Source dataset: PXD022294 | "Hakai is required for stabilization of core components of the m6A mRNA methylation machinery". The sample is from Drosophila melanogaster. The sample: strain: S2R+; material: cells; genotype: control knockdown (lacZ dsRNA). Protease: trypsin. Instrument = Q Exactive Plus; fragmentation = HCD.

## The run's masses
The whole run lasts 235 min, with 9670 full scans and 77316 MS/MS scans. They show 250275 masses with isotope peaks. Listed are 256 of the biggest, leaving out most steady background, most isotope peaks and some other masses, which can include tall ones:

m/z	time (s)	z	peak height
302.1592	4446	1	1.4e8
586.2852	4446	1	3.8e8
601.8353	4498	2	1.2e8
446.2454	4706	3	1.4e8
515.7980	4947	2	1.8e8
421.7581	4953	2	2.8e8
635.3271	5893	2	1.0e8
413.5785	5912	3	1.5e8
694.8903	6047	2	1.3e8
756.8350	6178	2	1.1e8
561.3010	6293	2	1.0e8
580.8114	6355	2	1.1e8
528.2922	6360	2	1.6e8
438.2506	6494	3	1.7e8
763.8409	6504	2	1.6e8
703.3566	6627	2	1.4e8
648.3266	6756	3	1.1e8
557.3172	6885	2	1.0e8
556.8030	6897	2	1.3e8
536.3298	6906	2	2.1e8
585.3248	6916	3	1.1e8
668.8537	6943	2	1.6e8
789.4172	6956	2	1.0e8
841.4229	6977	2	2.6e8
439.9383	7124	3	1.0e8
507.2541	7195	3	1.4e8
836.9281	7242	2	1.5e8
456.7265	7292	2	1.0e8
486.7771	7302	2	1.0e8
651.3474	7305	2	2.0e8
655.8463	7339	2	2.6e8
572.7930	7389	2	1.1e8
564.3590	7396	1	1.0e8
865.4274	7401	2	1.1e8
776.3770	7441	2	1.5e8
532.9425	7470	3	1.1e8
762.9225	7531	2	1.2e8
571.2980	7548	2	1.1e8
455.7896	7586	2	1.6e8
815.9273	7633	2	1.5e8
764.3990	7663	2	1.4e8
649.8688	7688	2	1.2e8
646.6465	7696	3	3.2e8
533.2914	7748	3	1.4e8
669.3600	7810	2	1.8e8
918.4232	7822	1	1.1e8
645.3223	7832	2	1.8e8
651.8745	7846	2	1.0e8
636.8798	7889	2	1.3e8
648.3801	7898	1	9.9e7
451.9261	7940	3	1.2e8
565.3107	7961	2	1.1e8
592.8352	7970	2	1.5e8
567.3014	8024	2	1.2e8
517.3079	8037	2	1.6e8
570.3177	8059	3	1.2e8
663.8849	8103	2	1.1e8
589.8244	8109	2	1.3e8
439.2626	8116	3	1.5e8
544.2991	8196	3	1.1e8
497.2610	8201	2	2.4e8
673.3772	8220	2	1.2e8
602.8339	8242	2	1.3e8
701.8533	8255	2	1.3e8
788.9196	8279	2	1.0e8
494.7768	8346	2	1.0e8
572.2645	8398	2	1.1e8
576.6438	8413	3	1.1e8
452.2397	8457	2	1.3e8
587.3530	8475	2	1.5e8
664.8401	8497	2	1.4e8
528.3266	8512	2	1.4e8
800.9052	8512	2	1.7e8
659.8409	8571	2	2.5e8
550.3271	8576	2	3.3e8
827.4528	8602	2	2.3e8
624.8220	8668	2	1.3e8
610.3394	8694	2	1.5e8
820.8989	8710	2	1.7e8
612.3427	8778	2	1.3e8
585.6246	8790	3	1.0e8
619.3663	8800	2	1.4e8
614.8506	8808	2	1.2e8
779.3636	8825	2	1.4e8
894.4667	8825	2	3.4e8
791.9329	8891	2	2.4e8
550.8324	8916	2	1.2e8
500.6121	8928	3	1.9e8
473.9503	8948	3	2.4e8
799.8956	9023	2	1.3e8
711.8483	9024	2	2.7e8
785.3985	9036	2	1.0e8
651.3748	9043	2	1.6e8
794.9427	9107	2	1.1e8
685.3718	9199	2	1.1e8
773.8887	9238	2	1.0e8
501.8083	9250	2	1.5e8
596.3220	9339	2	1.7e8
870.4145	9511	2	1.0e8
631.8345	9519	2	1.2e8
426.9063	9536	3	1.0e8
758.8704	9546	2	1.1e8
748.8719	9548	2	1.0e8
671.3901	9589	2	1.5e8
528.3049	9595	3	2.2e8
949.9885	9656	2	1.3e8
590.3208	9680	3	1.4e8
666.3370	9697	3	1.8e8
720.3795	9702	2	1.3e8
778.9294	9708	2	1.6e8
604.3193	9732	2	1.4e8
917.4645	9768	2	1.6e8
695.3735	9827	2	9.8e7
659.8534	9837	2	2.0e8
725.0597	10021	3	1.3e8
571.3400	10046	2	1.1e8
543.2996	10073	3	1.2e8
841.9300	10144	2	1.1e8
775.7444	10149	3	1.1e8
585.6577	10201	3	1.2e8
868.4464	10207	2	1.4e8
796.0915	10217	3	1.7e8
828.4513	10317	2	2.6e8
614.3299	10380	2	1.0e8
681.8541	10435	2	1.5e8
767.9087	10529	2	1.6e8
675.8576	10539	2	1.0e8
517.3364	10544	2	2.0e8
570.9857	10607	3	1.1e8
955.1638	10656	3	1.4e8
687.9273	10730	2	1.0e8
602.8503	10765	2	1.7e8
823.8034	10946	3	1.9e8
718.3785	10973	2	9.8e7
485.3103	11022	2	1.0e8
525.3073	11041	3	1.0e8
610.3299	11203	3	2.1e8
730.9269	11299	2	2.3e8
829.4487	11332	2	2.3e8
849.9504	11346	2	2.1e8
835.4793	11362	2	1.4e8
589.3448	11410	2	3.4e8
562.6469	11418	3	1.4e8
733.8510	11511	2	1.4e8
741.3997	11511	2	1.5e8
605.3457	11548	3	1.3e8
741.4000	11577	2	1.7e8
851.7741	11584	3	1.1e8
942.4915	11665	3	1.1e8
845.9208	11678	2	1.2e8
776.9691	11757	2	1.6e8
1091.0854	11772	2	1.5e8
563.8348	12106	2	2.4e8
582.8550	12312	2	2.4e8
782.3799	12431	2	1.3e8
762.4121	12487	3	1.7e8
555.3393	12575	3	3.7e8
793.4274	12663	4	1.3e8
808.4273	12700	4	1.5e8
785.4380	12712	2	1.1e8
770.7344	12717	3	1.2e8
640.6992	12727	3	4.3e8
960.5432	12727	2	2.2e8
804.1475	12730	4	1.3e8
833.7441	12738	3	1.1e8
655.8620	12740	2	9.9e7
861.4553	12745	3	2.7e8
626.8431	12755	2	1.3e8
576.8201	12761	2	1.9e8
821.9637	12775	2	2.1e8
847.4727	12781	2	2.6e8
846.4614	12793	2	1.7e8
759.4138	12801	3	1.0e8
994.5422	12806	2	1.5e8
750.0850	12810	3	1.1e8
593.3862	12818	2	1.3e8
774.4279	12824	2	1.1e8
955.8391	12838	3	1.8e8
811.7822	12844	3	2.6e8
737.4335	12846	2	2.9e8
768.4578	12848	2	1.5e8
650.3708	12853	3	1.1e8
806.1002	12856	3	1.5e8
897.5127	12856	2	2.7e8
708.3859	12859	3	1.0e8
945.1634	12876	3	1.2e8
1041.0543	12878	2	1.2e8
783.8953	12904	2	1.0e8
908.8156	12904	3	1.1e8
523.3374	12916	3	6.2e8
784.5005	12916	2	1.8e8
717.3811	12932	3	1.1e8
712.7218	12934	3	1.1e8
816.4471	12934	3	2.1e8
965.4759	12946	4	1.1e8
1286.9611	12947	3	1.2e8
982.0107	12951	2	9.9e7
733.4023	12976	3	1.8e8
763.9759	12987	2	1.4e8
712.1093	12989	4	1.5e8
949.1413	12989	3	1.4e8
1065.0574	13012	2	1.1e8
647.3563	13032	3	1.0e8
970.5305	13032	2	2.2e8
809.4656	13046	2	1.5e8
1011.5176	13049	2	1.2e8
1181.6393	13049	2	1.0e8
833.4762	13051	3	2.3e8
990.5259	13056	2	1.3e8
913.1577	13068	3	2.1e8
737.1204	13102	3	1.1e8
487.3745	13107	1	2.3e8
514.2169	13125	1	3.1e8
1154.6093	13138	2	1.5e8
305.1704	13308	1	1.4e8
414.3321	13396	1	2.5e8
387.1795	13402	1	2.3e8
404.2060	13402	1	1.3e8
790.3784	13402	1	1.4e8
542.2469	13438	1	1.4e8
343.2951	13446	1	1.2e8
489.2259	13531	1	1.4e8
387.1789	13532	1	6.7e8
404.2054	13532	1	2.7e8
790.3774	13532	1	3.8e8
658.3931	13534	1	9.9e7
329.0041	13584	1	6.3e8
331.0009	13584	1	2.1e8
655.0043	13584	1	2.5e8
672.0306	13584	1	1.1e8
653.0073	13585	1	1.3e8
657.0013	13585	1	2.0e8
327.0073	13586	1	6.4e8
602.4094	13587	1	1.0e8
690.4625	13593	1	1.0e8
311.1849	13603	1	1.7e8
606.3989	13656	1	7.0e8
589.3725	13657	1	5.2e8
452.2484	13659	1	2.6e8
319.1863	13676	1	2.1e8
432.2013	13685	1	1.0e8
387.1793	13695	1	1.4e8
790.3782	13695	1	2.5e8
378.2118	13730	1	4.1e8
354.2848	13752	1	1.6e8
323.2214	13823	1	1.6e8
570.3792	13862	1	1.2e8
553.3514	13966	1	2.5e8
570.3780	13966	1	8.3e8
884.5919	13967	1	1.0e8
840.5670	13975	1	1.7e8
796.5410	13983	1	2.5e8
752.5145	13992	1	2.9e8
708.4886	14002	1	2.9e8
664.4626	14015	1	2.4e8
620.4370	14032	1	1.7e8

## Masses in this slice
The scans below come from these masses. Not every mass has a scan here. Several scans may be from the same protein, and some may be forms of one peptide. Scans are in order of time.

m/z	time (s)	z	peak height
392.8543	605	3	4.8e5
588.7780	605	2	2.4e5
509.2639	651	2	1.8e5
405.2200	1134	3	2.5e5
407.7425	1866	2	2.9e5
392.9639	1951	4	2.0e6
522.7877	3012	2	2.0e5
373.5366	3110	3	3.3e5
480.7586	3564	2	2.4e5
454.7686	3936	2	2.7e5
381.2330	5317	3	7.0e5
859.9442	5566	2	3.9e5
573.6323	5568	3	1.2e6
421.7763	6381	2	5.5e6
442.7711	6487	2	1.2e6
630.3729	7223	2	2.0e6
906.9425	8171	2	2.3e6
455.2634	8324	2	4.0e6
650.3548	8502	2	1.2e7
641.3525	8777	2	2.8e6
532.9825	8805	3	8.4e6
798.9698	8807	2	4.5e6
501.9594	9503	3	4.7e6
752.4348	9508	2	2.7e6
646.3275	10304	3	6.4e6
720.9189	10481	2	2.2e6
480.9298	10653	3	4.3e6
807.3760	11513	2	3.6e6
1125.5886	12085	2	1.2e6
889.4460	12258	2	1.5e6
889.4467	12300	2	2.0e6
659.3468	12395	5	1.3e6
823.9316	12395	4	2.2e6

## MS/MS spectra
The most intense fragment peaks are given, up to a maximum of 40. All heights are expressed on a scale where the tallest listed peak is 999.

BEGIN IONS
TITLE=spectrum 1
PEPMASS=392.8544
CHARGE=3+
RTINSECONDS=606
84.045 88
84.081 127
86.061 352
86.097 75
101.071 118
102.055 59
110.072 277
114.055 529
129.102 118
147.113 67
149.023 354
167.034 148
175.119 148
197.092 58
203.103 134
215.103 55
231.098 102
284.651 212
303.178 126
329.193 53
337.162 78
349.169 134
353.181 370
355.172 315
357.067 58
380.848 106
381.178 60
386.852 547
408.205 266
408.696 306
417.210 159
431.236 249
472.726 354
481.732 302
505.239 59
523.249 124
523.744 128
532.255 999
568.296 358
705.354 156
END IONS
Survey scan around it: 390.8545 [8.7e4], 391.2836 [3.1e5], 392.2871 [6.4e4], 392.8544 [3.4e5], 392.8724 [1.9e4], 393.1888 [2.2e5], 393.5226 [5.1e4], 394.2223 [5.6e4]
Match: (ac)-ATEQHHQQR
ID confidence: firm
Fragment assignments: 84.045 is immonium E-18, 86.061 is a1, 101.071 is immonium Q, 102.055 is immonium E, 110.072 is immonium H, 114.055 is b1, 175.119 is y1, 197.092 is b2-18, 203.103 is int(TE-28), 215.103 is b2, 231.098 is int(TE), 284.651 is y4^2, 303.178 is y2, 353.181 is y5^2, 355.172 is y8^3, 386.852 is precursor-18^3, 408.696 is y6-17^2, 417.210 is y6^2, 431.236 is y3, 472.726 is y7-18^2, 481.732 is y7^2, 523.249 is y8-18^2, 523.744 is y8-17^2, 532.255 is y8^2, 568.296 is y4, 705.354 is y5

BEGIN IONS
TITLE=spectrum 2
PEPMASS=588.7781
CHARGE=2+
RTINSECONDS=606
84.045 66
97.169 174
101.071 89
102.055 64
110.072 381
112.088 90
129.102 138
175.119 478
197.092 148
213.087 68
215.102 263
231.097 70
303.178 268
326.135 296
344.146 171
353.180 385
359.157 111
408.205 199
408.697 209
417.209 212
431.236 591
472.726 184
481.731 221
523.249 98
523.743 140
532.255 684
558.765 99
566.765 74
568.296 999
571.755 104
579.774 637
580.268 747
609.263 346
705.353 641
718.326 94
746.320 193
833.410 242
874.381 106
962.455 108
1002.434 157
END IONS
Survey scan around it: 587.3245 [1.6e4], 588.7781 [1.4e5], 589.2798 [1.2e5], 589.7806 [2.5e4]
Same neutral mass as scan 1, in a different charge state and at about the same time. Shared peaks include that scan's y2, y3, y4, y5, y5^2, y6^2, y7^2 and y8^2.
Match: (ac)-ATEQHHQQR
ID confidence: firm
Fragment assignments: 84.045 is immonium E-18, 101.071 is immonium Q, 102.055 is immonium E, 110.072 is immonium H, 112.088 is immonium R-17, 175.119 is y1, 197.092 is b2-18, 213.087 is int(TE-18), 215.102 is b2, 231.097 is int(TE), 303.178 is y2, 326.135 is b3-18, 344.146 is b3, 353.180 is y5^2, 359.157 is int(TEQ), 408.697 is y6-17^2, 417.209 is y6^2, 431.236 is y3, 472.726 is y7-18^2, 481.731 is y7^2, 523.249 is y8-18^2, 523.743 is y8-17^2, 532.255 is y8^2, 568.296 is y4, 579.774 is precursor-18^2, 580.268 is precursor-17^2, 609.263 is b5, 705.353 is y5, 718.326 is a6, 746.320 is b6, 833.410 is y6, 874.381 is b7, 962.455 is y7, 1002.434 is b8

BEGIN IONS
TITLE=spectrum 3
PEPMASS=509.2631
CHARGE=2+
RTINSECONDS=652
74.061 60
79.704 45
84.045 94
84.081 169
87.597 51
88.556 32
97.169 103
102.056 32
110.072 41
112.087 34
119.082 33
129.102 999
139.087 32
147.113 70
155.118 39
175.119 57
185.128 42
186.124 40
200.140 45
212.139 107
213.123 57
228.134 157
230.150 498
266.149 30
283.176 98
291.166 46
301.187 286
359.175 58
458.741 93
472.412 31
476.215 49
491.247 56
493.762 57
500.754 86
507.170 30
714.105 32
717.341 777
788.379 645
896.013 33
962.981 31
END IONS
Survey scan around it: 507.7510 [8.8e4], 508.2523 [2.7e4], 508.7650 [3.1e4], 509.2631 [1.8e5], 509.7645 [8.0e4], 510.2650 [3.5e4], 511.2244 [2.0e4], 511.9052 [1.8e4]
Match: TKAPEAEGSK
ID confidence: firm
Fragment assignments: 74.061 is a1, 84.045 is immonium E-18, 84.081 is immonium K-17, 102.056 is immonium E, 129.102 is y1-18, 147.113 is y1, 200.140 is int(KA), 212.139 is b2-18, 213.123 is b2-17, 230.150 is b2, 283.176 is b3-18, 291.166 is y3, 301.187 is b3, 359.175 is y7^2, 458.741 is y9^2, 491.247 is y5, 500.754 is precursor-17^2, 717.341 is y7, 788.379 is y8

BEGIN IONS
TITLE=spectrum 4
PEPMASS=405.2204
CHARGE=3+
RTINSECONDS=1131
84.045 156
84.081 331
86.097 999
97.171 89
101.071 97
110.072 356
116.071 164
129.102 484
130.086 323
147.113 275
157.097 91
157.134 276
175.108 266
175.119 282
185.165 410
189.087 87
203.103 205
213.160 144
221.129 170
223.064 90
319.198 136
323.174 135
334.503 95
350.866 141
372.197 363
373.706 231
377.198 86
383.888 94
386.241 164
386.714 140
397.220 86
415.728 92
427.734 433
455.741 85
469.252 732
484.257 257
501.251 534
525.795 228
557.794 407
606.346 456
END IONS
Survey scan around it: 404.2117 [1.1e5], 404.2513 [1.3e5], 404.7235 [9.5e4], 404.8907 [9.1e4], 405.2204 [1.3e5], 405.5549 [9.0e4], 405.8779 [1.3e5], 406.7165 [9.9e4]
Match: VLM(ox)HSEAVRR
ID confidence: fair
Fragment assignments: 84.045 is immonium E-18, 86.097 is immonium L/I, 110.072 is immonium H, 175.119 is y1, 185.165 is a2, 213.160 is b2, 334.503 is y8^3, 372.197 is y9^3, 383.888 is precursor-64^3, 427.734 is y7^2, 469.252 is y8-64^2, 501.251 is y8^2, 525.795 is y9-64^2, 557.794 is y9^2

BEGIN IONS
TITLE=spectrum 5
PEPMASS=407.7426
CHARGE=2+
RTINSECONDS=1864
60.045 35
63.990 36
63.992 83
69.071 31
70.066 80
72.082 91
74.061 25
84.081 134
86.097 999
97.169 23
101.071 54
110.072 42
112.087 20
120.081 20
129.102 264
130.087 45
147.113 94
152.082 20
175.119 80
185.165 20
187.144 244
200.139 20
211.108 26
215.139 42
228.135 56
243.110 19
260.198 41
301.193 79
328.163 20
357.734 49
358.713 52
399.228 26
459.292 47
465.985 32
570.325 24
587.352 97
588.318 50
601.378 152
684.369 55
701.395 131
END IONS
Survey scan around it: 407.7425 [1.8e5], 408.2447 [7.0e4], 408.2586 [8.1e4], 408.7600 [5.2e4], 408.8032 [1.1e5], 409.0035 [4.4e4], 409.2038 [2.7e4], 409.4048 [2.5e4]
Match: INQAQLK
ID confidence: firm
Fragment assignments: 84.081 is immonium K-17, 86.097 is immonium L/I, 101.071 is immonium Q, 129.102 is y1-18, 130.087 is y1-17, 147.113 is y1, 200.139 is a2, 211.108 is b2-17, 228.135 is b2, 243.110 is int(NQ), 260.198 is y2, 328.163 is int(QAQ), 399.228 is precursor-17^2, 459.292 is y4, 570.325 is y5-17, 587.352 is y5, 684.369 is y6-17, 701.395 is y6

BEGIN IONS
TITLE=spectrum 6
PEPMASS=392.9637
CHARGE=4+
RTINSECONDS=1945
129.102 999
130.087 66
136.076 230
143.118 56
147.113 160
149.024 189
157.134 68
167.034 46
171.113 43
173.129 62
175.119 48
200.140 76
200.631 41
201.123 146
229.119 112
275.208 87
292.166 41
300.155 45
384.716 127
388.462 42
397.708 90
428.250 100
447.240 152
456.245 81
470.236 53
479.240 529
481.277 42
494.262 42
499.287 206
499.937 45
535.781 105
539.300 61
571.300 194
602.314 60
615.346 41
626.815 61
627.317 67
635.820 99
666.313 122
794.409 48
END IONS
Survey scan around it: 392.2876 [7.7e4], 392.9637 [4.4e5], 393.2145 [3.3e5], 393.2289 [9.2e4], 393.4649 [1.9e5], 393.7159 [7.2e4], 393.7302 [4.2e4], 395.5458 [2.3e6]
Match: unassigned

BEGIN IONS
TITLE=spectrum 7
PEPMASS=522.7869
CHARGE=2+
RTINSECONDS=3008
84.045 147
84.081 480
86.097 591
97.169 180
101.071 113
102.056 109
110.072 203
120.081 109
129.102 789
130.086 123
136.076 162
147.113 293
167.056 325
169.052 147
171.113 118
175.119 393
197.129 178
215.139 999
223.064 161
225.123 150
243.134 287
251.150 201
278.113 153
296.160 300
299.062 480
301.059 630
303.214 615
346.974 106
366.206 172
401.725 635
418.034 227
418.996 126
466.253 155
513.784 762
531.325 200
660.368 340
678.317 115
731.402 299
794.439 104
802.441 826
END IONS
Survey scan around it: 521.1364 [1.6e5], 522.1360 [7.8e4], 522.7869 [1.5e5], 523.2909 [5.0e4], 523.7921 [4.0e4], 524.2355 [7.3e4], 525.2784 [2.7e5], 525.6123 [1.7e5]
Match: EIAAEIDKR
ID confidence: firm
Fragment assignments: 84.045 is immonium E-18, 84.081 is immonium K-17, 86.097 is immonium L/I, 102.056 is a1, 175.119 is y1, 215.139 is a2, 225.123 is b2-18, 243.134 is b2, 296.160 is b3-18, 303.214 is y2, 366.206 is y6^2, 401.725 is y7^2, 513.784 is precursor-18^2, 531.325 is y4, 660.368 is y5, 731.402 is y6, 802.441 is y7

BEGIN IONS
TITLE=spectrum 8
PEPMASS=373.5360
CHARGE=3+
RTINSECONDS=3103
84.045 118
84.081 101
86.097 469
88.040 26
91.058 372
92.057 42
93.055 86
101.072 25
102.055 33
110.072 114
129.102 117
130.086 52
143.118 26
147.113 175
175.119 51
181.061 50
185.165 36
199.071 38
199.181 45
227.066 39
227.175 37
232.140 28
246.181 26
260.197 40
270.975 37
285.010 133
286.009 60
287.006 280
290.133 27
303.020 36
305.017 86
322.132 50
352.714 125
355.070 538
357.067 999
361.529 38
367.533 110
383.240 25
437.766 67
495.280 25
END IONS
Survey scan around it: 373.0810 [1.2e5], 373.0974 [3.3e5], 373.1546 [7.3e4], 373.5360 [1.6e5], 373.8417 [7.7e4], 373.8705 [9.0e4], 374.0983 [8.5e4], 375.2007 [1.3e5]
Match: TADLTLEDLK
ID confidence: tentative
Fragment assignments: 84.045 is immonium E-18, 84.081 is immonium K-17, 86.097 is immonium L/I, 88.040 is immonium D, 102.055 is immonium E, 129.102 is y1-18, 130.086 is y1-17, 147.113 is y1, 260.197 is y2, 367.533 is precursor-18^3

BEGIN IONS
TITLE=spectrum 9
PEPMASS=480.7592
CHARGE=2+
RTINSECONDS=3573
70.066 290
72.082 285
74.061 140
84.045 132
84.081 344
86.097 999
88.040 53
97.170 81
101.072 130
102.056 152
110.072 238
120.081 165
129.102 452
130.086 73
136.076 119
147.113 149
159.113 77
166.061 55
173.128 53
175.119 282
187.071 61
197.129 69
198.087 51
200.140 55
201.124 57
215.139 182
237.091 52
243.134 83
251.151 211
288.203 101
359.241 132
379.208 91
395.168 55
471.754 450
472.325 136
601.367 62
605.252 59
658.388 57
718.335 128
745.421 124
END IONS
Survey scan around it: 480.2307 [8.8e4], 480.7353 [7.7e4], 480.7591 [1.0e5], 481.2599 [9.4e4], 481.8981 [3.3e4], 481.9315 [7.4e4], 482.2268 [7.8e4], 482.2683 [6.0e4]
Match: QSSGELALR
ID confidence: firm
Fragment assignments: 84.045 is immonium E-18, 86.097 is immonium L/I, 101.072 is a1, 102.056 is immonium E, 175.119 is y1, 198.087 is b2-18, 288.203 is y2, 359.241 is y3, 471.754 is precursor-18^2, 472.325 is y4, 601.367 is y5, 658.388 is y6, 745.421 is y7

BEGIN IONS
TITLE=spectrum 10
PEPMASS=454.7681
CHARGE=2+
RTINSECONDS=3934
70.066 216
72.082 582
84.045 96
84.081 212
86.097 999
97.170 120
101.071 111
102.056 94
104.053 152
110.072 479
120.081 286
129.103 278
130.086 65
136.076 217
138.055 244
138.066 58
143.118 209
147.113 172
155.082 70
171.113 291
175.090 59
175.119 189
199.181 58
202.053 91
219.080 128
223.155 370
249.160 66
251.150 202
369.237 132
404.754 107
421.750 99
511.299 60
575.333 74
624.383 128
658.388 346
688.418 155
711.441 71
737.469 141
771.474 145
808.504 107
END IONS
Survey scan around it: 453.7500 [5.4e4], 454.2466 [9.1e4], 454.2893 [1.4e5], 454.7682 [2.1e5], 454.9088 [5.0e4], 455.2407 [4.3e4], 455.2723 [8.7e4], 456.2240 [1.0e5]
Match: HIEQLLR
ID confidence: good
Fragment assignments: 84.045 is immonium E-18, 86.097 is immonium L/I, 101.071 is immonium Q, 102.056 is immonium E, 110.072 is immonium H, 175.119 is y1, 223.155 is a2, 251.150 is b2, 658.388 is y5, 771.474 is y6

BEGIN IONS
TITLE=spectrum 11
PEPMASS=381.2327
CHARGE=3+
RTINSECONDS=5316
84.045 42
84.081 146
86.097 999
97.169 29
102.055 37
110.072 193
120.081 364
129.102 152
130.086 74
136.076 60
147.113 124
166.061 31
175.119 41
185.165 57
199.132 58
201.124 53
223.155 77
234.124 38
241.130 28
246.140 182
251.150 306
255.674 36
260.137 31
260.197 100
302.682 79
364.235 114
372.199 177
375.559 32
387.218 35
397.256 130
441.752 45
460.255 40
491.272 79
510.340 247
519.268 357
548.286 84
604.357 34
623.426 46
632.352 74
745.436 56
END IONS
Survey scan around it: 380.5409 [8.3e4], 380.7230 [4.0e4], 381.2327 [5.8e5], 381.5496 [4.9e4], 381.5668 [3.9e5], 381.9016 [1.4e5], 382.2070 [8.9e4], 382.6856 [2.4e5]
Match: TRNFLLHIK
ID confidence: firm
Fragment assignments: 84.081 is immonium K-17, 86.097 is immonium L/I, 110.072 is immonium H, 120.081 is immonium F, 129.102 is y1-18, 130.086 is y1-17, 147.113 is y1, 199.132 is y3^2, 223.155 is int(LH-28), 241.130 is b2-17, 251.150 is int(LH), 255.674 is y4^2, 260.137 is b4^2, 260.197 is y2, 364.235 is int(LLH), 372.199 is b3, 375.559 is precursor-17^3, 397.256 is y3, 441.752 is b7^2, 491.272 is a4, 510.340 is y4, 519.268 is b4, 604.357 is a5, 623.426 is y5, 632.352 is b5, 745.436 is b6

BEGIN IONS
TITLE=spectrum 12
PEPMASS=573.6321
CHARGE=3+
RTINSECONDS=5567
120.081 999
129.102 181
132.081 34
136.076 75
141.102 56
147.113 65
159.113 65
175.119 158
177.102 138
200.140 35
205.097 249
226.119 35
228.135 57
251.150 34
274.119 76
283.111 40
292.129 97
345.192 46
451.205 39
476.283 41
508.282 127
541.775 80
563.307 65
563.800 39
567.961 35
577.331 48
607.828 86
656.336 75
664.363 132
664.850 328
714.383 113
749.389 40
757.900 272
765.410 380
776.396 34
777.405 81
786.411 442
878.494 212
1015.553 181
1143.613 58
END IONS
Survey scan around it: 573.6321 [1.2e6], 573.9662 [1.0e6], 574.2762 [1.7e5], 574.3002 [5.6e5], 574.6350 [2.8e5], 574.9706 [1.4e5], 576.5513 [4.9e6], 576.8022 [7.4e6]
Match: FGSVNAQHITSTSTLR
ID confidence: firm
Fragment assignments: 120.081 is immonium F, 175.119 is y1, 177.102 is a2, 205.097 is b2, 251.150 is int(HI), 274.119 is b3-18, 292.129 is b3, 451.205 is int(NAQH), 476.283 is y4, 508.282 is y9^2, 563.307 is y10-18^2, 563.800 is y10-17^2, 567.961 is precursor-17^3, 577.331 is y5, 607.828 is y11^2, 656.336 is y12-17^2, 664.363 is y6, 664.850 is y12^2, 714.383 is y13^2, 749.389 is y14-17^2, 757.900 is y14^2, 765.410 is y7, 777.405 is y15-18^2, 786.411 is y15^2, 878.494 is y8, 1015.553 is y9, 1143.613 is y10

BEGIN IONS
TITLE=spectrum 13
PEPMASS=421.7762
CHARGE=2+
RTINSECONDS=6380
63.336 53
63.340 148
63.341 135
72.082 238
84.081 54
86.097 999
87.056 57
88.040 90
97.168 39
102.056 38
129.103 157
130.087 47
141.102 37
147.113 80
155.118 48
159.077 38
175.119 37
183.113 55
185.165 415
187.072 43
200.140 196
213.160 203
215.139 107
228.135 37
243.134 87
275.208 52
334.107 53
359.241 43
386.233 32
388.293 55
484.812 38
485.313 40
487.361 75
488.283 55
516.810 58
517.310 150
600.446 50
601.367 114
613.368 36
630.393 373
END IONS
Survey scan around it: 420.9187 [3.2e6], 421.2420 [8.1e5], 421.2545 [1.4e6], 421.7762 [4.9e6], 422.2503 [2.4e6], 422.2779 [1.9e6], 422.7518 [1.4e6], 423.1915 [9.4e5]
Match: IVLGVSVR
ID confidence: tentative
Fragment assignments: 72.082 is immonium V, 86.097 is immonium L/I, 175.119 is y1, 185.165 is a2, 213.160 is b2, 517.310 is y5, 613.368 is y6-17, 630.393 is y6

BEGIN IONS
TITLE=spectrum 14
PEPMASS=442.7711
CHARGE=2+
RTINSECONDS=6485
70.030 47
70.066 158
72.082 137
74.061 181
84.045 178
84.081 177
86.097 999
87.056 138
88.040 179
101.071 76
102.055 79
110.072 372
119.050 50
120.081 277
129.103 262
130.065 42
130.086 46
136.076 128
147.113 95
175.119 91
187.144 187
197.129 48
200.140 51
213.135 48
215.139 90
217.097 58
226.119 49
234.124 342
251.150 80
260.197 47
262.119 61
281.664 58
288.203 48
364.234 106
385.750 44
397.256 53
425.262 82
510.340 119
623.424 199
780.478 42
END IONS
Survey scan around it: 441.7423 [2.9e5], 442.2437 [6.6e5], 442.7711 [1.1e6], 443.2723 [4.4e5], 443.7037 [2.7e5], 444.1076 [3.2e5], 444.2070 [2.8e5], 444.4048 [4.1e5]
Relative to scan 11, the neutral mass is about 257.15 Da lighter. Recurring here: scan 11's y1, y2, y3, y4 and y5. Shifted by that mass: scan 11's b4 to 262.119 (b2 here).
Match: NFLLHIK
ID confidence: firm
Fragment assignments: 84.081 is immonium K-17, 86.097 is immonium L/I, 87.056 is a1, 110.072 is immonium H, 120.081 is immonium F, 129.103 is y1-18, 130.086 is y1-17, 147.113 is y1, 234.124 is a2, 251.150 is int(LH), 260.197 is y2, 262.119 is b2, 364.234 is int(LLH), 385.750 is y6^2, 397.256 is y3, 510.340 is y4, 623.424 is y5

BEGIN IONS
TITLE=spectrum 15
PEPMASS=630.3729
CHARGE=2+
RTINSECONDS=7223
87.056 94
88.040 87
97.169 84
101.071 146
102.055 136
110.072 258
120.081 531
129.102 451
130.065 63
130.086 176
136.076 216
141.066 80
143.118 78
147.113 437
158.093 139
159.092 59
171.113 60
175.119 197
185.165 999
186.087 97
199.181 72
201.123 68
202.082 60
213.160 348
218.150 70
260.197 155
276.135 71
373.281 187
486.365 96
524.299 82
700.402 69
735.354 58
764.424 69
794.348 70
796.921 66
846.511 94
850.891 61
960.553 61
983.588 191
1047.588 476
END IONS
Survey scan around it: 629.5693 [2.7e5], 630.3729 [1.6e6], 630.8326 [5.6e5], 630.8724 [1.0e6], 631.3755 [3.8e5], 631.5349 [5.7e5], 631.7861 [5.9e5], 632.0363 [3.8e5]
Match: LVSNNM(ox)VILLK
ID confidence: firm
Fragment assignments: 87.056 is immonium N, 129.102 is y1-18, 130.086 is y1-17, 147.113 is y1, 185.165 is a2, 202.082 is int(SN), 213.160 is b2, 260.197 is y2, 373.281 is y3, 486.365 is y4, 524.299 is y9^2, 846.511 is y7, 960.553 is y8, 983.588 is y9-64, 1047.588 is y9

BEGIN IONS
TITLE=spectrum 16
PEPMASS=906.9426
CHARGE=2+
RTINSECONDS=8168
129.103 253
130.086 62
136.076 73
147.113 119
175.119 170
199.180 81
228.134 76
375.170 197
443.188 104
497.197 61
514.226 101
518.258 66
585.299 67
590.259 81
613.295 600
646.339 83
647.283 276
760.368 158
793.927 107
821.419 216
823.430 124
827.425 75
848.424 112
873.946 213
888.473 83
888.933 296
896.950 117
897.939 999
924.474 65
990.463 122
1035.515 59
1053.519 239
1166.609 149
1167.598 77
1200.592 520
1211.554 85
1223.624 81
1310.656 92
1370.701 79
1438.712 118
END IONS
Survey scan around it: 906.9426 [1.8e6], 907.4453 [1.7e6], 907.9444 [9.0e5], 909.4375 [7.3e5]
Match: INQM(ox)SVSGDIFVGNTSK
ID confidence: fair
Other candidates: INM(ox)QSVSGDIFVGNTSK (speculative)
Fragment assignments for the leading candidate: 129.103 is y1-18, 130.086 is y1-17, 147.113 is y1, 228.134 is b2, 590.259 is b5, 897.939 is precursor-18^2, 1223.624 is y12, 1310.656 is y13

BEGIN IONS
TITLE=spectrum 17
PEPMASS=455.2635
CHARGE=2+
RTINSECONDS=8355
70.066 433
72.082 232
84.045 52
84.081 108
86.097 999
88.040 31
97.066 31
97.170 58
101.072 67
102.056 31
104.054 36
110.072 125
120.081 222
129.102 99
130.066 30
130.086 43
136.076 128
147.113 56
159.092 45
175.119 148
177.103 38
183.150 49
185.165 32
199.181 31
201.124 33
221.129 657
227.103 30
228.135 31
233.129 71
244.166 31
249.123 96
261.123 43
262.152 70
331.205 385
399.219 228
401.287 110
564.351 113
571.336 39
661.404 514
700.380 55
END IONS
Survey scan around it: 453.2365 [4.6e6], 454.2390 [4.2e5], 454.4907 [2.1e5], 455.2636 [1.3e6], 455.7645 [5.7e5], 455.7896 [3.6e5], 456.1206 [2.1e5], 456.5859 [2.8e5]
Match: TFPYLIR
ID confidence: good
Fragment assignments: 70.066 is immonium P, 86.097 is immonium L/I, 120.081 is immonium F, 136.076 is immonium Y, 175.119 is y1, 221.129 is a2, 233.129 is int(PY-28), 249.123 is b2, 261.123 is int(PY), 331.205 is y5^2, 401.287 is y3, 564.351 is y4, 661.404 is y5

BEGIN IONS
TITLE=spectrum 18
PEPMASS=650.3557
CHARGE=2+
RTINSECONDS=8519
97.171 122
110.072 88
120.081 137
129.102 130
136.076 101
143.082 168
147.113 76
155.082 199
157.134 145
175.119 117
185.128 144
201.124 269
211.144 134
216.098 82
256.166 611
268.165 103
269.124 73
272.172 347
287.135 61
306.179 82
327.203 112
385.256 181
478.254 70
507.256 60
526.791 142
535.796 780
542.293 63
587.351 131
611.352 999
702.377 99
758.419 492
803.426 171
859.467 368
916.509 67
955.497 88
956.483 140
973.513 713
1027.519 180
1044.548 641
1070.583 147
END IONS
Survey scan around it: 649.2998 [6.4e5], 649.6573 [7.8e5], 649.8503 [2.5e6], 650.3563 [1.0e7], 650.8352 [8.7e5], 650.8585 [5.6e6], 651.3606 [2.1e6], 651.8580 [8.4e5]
Match: AAIANTFPELPR
ID confidence: firm
Fragment assignments: 120.081 is immonium F, 143.082 is b2, 157.134 is int(AI-28), 175.119 is y1, 185.128 is int(AI), 211.144 is int(LP), 216.098 is int(NT), 256.166 is b3, 269.124 is int(ANT-18), 272.172 is y2, 287.135 is int(ANT), 327.203 is b4, 385.256 is y3, 478.254 is y8-18^2, 542.293 is b6, 611.352 is y5, 758.419 is y6, 859.467 is y7, 955.497 is y8-18, 956.483 is y8-17, 973.513 is y8, 1027.519 is y9-17, 1044.548 is y9
Probable co-eluting peptide: DIPGLTDTTIPR (2+), giving 587.351 is y5, 702.377 is y6, 803.426 is y7, 916.509 is y8, 1070.583 is y10

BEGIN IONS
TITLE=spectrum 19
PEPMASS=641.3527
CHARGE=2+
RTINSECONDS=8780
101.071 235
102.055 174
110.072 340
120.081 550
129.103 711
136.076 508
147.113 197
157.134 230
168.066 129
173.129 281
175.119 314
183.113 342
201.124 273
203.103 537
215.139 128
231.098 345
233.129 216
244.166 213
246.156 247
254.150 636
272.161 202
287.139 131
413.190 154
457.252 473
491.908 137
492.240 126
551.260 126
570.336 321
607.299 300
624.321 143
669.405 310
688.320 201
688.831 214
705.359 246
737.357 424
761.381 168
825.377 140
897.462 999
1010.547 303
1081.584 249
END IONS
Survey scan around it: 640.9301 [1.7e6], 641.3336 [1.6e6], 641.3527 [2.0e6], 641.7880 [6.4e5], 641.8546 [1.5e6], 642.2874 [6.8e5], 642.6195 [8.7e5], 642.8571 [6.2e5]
Match: VTAIC(nem)VLPNAR
ID confidence: firm
Fragment assignments: 173.129 is a2, 175.119 is y1, 183.113 is b2-18, 201.124 is b2, 244.166 is a3, 246.156 is y2, 254.150 is b3-18, 272.161 is b3, 457.252 is y4, 570.336 is y5, 669.405 is y6, 897.462 is y7, 1010.547 is y8, 1081.584 is y9

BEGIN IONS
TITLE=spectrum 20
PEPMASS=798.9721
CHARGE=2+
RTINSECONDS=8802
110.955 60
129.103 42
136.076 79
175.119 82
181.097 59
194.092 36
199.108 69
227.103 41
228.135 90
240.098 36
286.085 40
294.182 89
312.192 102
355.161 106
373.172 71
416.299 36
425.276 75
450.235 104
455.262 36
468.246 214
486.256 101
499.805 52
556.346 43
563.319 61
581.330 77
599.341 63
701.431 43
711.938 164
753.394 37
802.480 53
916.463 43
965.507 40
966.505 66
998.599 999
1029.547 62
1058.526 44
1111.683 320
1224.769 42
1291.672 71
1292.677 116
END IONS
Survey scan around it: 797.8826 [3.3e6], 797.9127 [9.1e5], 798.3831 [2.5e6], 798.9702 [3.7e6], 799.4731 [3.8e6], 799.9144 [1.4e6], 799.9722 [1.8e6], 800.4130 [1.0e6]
Match: SSPTILPVTGLDIKR
ID confidence: firm
Fragment assignments: 175.119 is y1, 181.097 is int(PT-18), 199.108 is int(PT), 294.182 is int(PTI-18), 312.192 is int(PTI), 355.161 is b4-18, 373.172 is b4, 416.299 is y3, 425.276 is int(PTIL), 468.246 is b5-18, 486.256 is b5, 499.805 is y9^2, 556.346 is y10^2, 581.330 is b6-18, 599.341 is b6, 701.431 is y6, 711.938 is y13^2, 802.480 is y7, 998.599 is y9, 1111.683 is y10, 1224.769 is y11

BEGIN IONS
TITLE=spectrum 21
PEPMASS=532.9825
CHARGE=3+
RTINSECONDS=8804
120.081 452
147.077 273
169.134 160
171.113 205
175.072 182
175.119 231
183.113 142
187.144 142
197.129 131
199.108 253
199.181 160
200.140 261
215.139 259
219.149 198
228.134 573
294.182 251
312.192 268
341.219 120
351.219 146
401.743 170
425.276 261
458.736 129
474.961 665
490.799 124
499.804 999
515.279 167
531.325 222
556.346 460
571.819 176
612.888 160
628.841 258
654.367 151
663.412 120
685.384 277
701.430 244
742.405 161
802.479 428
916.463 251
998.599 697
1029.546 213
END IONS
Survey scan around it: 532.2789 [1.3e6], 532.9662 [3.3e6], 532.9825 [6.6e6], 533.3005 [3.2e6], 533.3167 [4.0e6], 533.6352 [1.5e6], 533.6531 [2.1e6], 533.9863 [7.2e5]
The same neutral mass as scan 20, at another charge and at about the same time. Shared peaks include that scan's y1, y6, y7, y9, y9^2 and y10^2.
Match: SSPTILPVTGLDIKR
ID confidence: firm
Fragment assignments: 147.077 is a2, 169.134 is int(PV-28), 171.113 is int(GL), 175.072 is b2, 175.119 is y1, 187.144 is int(TI-28), 197.129 is int(PV), 199.108 is int(PT), 200.140 is y3-17^2, 215.139 is int(TI), 294.182 is int(PTI-18), 312.192 is int(PTI), 351.219 is y6^2, 401.743 is y7^2, 425.276 is int(PTIL), 474.961 is y13^3, 490.799 is y9-18^2, 499.804 is y9^2, 531.325 is y4, 556.346 is y10^2, 612.888 is y11^2, 663.412 is y12^2, 701.430 is y6, 802.479 is y7, 998.599 is y9
Probable co-eluting peptide: INLNIIFDHDVKR (3+), giving 228.134 is b2, 341.219 is b3, 654.367 is y5, 916.463 is y7, 1029.546 is y8

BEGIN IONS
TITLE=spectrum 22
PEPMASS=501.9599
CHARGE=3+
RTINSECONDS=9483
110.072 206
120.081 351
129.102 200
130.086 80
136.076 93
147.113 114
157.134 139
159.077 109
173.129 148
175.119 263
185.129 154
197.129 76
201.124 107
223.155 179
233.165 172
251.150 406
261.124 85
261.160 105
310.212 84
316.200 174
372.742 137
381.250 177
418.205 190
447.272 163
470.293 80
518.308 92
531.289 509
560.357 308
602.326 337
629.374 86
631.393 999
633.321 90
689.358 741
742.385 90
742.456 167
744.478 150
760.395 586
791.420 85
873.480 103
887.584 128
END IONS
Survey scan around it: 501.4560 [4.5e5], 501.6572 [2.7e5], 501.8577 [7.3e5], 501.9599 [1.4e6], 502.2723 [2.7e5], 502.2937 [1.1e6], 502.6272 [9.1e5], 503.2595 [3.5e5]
Match: HIPVLAIASAINER
ID confidence: firm
Fragment assignments: 110.072 is immonium H, 157.134 is int(LA-28), 159.077 is int(AS), 175.119 is y1, 185.129 is int(LA), 197.129 is int(PV), 223.155 is a2, 251.150 is b2, 310.212 is int(IPV), 316.200 is b6^2, 372.742 is b7^2, 381.250 is int(PVLA), 418.205 is y3, 447.272 is b4, 531.289 is y4, 560.357 is b5, 602.326 is y5, 631.393 is b6, 689.358 is y6, 742.385 is y7-18, 744.478 is b7, 760.395 is y7, 873.480 is y8

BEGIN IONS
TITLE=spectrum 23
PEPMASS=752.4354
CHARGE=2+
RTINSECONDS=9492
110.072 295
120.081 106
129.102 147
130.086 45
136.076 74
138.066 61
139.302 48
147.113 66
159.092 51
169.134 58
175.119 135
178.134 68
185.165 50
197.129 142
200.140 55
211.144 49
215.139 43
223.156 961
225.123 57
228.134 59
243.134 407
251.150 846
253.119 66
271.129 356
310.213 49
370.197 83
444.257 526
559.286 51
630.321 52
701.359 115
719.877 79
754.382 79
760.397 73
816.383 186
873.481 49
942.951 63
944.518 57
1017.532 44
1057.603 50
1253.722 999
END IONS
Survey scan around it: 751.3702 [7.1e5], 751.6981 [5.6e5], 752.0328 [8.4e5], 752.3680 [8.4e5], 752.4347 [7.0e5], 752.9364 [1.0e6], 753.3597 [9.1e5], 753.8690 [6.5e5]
Same neutral mass as scan 22, at another charge and at about the same time. Shared peaks include that scan's b2, y1, y7 and y8.
Match: HIPVLAIASAINER
ID confidence: good
Fragment assignments: 110.072 is immonium H, 169.134 is int(PV-28), 175.119 is y1, 197.129 is int(PV), 200.140 is int(IN-28), 211.144 is int(IP), 223.156 is a2, 228.134 is int(IN), 251.150 is b2, 310.213 is int(IPV), 760.397 is y7, 873.481 is y8, 944.518 is y9, 1057.603 is y10, 1253.722 is y12

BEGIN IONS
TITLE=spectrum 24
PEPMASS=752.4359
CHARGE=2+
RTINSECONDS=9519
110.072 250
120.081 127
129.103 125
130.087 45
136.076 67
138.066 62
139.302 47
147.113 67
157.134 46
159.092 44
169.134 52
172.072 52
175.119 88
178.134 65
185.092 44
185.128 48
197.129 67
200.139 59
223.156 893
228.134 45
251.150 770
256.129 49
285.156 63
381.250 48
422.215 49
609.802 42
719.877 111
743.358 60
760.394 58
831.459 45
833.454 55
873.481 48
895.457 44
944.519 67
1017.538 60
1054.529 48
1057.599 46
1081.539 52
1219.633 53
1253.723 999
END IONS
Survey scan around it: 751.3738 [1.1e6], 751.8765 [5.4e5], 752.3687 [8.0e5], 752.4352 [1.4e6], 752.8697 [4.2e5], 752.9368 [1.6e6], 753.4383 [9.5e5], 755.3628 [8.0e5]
Same neutral mass as scan 22, in a different charge state. Shared peaks include scan 22's b2, y1, y7 and y8.
Match: HIPVLAIASAINER
ID confidence: good
Fragment assignments: 110.072 is immonium H, 157.134 is int(LA-28), 169.134 is int(PV-28), 175.119 is y1, 185.128 is int(LA), 197.129 is int(PV), 200.139 is int(IN-28), 223.156 is a2, 228.134 is int(IN), 251.150 is b2, 381.250 is int(PVLA), 760.394 is y7, 873.481 is y8, 944.519 is y9, 1057.599 is y10, 1253.723 is y12

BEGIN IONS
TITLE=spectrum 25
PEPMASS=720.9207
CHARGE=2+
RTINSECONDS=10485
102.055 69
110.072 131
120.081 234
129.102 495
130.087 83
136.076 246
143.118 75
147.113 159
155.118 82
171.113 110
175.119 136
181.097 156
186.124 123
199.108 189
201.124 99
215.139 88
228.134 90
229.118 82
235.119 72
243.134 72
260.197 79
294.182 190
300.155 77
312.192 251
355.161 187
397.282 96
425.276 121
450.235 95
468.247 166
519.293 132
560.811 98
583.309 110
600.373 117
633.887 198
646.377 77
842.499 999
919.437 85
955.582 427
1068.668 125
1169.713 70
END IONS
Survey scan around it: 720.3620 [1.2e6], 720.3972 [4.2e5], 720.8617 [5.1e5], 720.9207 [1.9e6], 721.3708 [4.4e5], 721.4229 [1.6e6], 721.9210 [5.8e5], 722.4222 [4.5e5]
Against scan 20, the neutral mass is about 156.10 Da lighter. Moved by the same mass: that scan's y3 to 260.197 (y2 here), y7 to 646.377 (y6 here), y9 to 842.499 (y8 here), y10 to 955.582 (y9 here), y11 to 1068.668 (y10 here).
Match: SSPTILPVTGLDIK
ID confidence: firm
Fragment assignments: 129.102 is y1-18, 130.087 is y1-17, 147.113 is y1, 260.197 is y2, 294.182 is int(PTI-18), 312.192 is int(PTI), 355.161 is b4-18, 425.276 is int(PTIL), 468.247 is b5-18, 583.309 is int(PVTGLD), 633.887 is y12^2, 646.377 is y6, 842.499 is y8, 955.582 is y9, 1068.668 is y10, 1169.713 is y11

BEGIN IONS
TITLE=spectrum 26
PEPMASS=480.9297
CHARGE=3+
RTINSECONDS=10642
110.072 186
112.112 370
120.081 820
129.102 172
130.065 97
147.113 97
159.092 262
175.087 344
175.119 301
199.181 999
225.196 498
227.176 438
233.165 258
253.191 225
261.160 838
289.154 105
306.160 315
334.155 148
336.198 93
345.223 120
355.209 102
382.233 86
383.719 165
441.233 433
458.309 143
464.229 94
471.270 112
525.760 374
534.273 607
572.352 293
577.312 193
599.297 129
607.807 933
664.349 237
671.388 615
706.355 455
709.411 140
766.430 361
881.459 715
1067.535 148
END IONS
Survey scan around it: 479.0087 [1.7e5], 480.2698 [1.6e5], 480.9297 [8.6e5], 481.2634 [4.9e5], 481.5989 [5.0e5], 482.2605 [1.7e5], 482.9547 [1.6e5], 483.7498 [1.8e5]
Match: ILFWDGHNLGLR
ID confidence: firm
Fragment assignments: 110.072 is immonium H, 120.081 is immonium F, 159.092 is immonium W, 175.119 is y1, 199.181 is a2, 227.176 is b2, 233.165 is int(LF-28), 261.160 is int(LF), 306.160 is int(FW-28), 334.155 is int(FW), 345.223 is y3, 355.209 is y6^2, 383.719 is y7^2, 441.233 is y8^2, 458.309 is y4, 525.760 is y9-17^2, 534.273 is y9^2, 572.352 is y5, 599.297 is y10-17^2, 607.807 is y10^2, 664.349 is y11^2, 709.411 is y6, 766.430 is y7, 881.459 is y8, 1067.535 is y9

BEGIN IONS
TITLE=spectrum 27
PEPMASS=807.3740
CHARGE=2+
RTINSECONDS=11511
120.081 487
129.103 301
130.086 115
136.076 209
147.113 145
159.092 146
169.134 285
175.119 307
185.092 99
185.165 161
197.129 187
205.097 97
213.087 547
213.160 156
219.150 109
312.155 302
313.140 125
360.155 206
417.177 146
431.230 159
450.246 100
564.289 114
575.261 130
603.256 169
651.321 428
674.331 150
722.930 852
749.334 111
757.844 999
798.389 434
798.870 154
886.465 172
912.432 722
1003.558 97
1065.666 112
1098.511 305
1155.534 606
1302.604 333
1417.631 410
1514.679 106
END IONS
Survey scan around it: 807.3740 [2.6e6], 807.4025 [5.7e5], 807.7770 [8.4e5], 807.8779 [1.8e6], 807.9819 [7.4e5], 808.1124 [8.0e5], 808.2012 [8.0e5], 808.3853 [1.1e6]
Match: VPDFGWNFSNFQR
ID confidence: good
Fragment assignments: 120.081 is immonium F, 159.092 is immonium W, 169.134 is a2, 175.119 is y1, 185.092 is int(PD-28), 197.129 is b2, 205.097 is int(FG), 213.087 is int(PD), 312.155 is b3, 360.155 is int(PDF), 417.177 is int(PDFG), 450.246 is y3, 564.289 is y4, 603.256 is int(PDFGW), 651.321 is y5, 749.334 is y12-17^2, 757.844 is y12^2, 798.389 is y6, 798.870 is precursor-17^2, 912.432 is y7, 1098.511 is y8, 1155.534 is y9, 1302.604 is y10, 1417.631 is y11, 1514.679 is y12

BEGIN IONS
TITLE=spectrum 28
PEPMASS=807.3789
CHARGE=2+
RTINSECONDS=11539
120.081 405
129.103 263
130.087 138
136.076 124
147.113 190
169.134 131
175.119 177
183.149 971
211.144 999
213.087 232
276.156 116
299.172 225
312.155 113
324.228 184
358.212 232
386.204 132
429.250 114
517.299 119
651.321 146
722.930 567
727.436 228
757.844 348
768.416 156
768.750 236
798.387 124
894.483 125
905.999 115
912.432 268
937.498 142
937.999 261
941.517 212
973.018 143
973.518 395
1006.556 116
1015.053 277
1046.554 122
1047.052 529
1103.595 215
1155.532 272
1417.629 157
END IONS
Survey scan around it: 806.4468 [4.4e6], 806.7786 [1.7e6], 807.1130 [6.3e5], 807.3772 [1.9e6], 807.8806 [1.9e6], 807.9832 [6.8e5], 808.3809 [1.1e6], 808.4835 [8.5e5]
Same precursor as scan 27 and at about the same time. Shared peaks include scan 27's b3, y1, y5, y6, y7, y9, y11 and y12^2.
Match: VPDFGWNFSNFQR
ID confidence: firm
Fragment assignments: 120.081 is immonium F, 169.134 is a2, 175.119 is y1, 312.155 is b3, 651.321 is y5, 757.844 is y12^2, 798.387 is y6, 912.432 is y7, 1155.532 is y9, 1417.629 is y11

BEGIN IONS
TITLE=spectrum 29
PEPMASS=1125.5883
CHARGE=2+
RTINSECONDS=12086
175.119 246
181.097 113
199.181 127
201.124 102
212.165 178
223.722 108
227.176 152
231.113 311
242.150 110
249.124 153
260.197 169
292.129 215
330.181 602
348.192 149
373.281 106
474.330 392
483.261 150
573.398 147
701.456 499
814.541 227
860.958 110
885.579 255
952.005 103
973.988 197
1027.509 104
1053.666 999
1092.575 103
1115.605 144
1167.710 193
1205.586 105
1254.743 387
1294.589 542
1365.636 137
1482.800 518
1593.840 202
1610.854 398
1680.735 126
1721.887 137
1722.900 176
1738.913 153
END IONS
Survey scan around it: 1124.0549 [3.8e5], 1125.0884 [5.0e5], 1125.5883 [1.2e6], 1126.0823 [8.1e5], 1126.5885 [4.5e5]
Match: FTVYQQC(nem)SNPAAIQVTLLK via the M+1 peak
ID confidence: firm
Fragment assignments: 199.181 is int(LL-28), 201.124 is int(TV), 227.176 is int(LL), 231.113 is b2-18, 242.150 is int(IQ), 249.124 is b2, 260.197 is y2, 292.129 is int(YQ), 330.181 is b3-18, 348.192 is b3, 373.281 is y3, 474.330 is y4, 573.398 is y5, 701.456 is y6, 814.541 is y7, 860.958 is y15-18^2, 885.579 is y8, 1053.666 is y10, 1167.710 is y11, 1254.743 is y12, 1482.800 is y13, 1593.840 is y14-17, 1610.854 is y14, 1721.887 is y15-17, 1722.900 is y15-17 isotope, 1738.913 is y15

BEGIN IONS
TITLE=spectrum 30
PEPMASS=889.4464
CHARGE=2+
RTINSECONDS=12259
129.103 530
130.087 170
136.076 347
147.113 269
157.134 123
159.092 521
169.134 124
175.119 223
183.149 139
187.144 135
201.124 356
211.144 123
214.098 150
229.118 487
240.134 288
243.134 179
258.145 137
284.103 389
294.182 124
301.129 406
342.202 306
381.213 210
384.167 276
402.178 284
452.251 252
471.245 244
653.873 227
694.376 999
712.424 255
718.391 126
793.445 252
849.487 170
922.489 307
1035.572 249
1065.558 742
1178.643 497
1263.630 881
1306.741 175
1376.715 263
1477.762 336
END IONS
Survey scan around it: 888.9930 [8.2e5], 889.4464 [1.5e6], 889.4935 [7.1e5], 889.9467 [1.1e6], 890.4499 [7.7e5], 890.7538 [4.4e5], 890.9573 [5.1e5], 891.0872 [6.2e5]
Match: WNTIC(nem)LEVPYSSLK
ID confidence: firm
Fragment assignments: 129.103 is y1-18, 130.087 is y1-17, 136.076 is immonium Y, 147.113 is y1, 159.092 is immonium W, 201.124 is int(SL), 243.134 is int(LE), 284.103 is b2-17, 301.129 is b2, 384.167 is b3-18, 402.178 is b3, 694.376 is y6, 793.445 is y7, 922.489 is y8, 1035.572 is y9, 1263.630 is y10, 1376.715 is y11, 1477.762 is y12
Probable co-eluting peptide: DLLEKISEANLVASFK (2+), giving 229.118 is b2, 294.182 is y2, 342.202 is b3, 381.213 is y3, 452.251 is y4, 471.245 is b4, 712.424 is b6, 849.487 is y8, 1065.558 is y10, 1178.643 is y11, 1306.741 is y12

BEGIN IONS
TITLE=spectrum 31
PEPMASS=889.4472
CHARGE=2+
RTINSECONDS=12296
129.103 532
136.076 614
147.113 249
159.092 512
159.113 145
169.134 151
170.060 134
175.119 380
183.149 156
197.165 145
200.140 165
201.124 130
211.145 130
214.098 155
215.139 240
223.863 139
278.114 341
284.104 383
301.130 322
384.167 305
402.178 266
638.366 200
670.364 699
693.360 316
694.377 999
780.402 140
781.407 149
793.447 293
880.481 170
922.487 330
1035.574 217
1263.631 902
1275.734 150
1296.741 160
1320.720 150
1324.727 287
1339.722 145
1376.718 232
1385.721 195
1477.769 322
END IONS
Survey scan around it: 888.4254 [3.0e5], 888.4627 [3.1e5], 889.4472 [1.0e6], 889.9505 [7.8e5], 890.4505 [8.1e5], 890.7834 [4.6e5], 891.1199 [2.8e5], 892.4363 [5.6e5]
Same precursor as scan 30. The peaks in common include that scan's y1, y6, y7, y8, y9, y10, y11 and y12.
Match: WNTIC(nem)LEVPYSSLK
ID confidence: firm
Fragment assignments: 129.103 is y1-18, 136.076 is immonium Y, 147.113 is y1, 159.092 is immonium W, 201.124 is int(SL), 215.139 is int(TI), 284.104 is b2-17, 301.130 is b2, 384.167 is b3-18, 402.178 is b3, 694.377 is y6, 793.447 is y7, 922.487 is y8, 1035.574 is y9, 1263.631 is y10, 1376.718 is y11, 1477.769 is y12

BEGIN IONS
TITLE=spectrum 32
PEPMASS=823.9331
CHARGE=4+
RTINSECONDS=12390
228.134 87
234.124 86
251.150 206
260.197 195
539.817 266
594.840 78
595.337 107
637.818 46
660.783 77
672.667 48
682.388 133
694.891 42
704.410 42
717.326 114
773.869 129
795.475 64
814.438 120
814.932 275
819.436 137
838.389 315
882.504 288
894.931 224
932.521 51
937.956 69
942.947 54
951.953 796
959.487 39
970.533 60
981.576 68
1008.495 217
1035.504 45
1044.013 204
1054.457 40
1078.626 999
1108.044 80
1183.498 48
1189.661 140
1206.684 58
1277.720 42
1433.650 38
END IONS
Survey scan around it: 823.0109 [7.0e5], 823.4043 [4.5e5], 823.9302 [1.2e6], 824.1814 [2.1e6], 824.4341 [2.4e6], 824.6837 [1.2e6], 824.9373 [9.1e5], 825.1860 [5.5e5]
Match: LHNDATTWDEHIIELNLAQPVSLGHIDLK
ID confidence: firm
Fragment assignments: 228.134 is y6^3, 251.150 is b2, 260.197 is y2, 539.817 is y10^2, 594.840 is y11-18^2, 595.337 is y11-17^2, 660.783 is b11^2, 672.667 is b17^3, 682.388 is y6, 717.326 is b12^2, 773.869 is b13^2, 795.475 is y7, 838.389 is b14^2, 882.504 is y8, 894.931 is b15^2, 942.947 is b16-18^2, 951.953 is b16^2, 981.576 is y9, 1008.495 is b17^2, 1035.504 is b18-17^2, 1044.013 is b18^2, 1054.457 is b9, 1078.626 is y10, 1108.044 is b19^2, 1183.498 is b10, 1189.661 is y11-17, 1206.684 is y11, 1277.720 is y12, 1433.650 is b12

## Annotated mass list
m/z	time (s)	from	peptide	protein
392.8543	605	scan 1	(ac)-ATEQHHQQR	Bruce
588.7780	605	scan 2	(ac)-ATEQHHQQR	Bruce
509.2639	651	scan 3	TKAPEAEGSK	Bruce
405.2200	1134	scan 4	VLM(ox)HSEAVRR (uncertain)	Bruce, if the peptide is right
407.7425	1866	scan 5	INQAQLK	Bruce
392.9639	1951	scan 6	unknown	-
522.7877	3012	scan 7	EIAAEIDKR	Bruce
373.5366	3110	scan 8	TADLTLEDLK (uncertain)	Bruce, if the peptide is right
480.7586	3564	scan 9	QSSGELALR	Bruce
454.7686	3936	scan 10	HIEQLLR	Bruce
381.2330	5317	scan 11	TRNFLLHIK	Bruce
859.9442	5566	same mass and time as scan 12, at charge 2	FGSVNAQHITSTSTLR	Bruce
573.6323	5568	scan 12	FGSVNAQHITSTSTLR	Bruce
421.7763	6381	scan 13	IVLGVSVR (only a guess)	Bruce, if the peptide is right
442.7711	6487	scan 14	NFLLHIK	Bruce
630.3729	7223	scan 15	LVSNNM(ox)VILLK	Bruce
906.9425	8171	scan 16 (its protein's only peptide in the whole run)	INQM(ox)SVSGDIFVGNTSK (uncertain)	fs(1)M3, if the peptide is right (rests on one peptide)
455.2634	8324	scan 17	TFPYLIR	Bruce
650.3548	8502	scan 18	AAIANTFPELPR	Bruce
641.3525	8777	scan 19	VTAIC(nem)VLPNAR	Bruce
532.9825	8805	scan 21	SSPTILPVTGLDIKR	Bruce
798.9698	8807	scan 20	SSPTILPVTGLDIKR	Bruce
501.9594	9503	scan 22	HIPVLAIASAINER	Bruce
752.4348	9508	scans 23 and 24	HIPVLAIASAINER	Bruce
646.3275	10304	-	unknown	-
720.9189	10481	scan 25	SSPTILPVTGLDIK	Bruce
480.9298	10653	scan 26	ILFWDGHNLGLR	Bruce
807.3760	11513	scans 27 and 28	VPDFGWNFSNFQR	Bruce
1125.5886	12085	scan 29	FTVYQQC(nem)SNPAAIQVTLLK via the M+1 peak	Bruce
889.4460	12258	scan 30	WNTIC(nem)LEVPYSSLK	Bruce
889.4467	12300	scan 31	WNTIC(nem)LEVPYSSLK	Bruce
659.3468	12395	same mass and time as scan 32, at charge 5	LHNDATTWDEHIIELNLAQPVSLGHIDLK	Bruce
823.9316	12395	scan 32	LHNDATTWDEHIIELNLAQPVSLGHIDLK	Bruce

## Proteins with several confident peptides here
- Scans 1, 2, 3, 5, 7, 9, 10, 11, 12, 14, 15, 17, 18, 19, 20, 21, 22, 23, 24, 25, 26, 27, 28, 29, 30, 31 and 32: 21 peptides of Dual E2 ubiquitin-conjugating enzyme/E3 ubiquitin-protein ligase BIRC6 (Bruce, A0A0B4KG50). These scans cover residues 2-10, 89-100, 162-168, 178-202, 207-220, 230-242, 403-413, 450-465, 481-489, 747-756, 1056-1103, 1185-1193, 1417-1423, 1467-1478, 1514-1522, 1568-1582 and 1593-1599 of its 4976 residues. Scans 4, 8 and 13 may belong here too.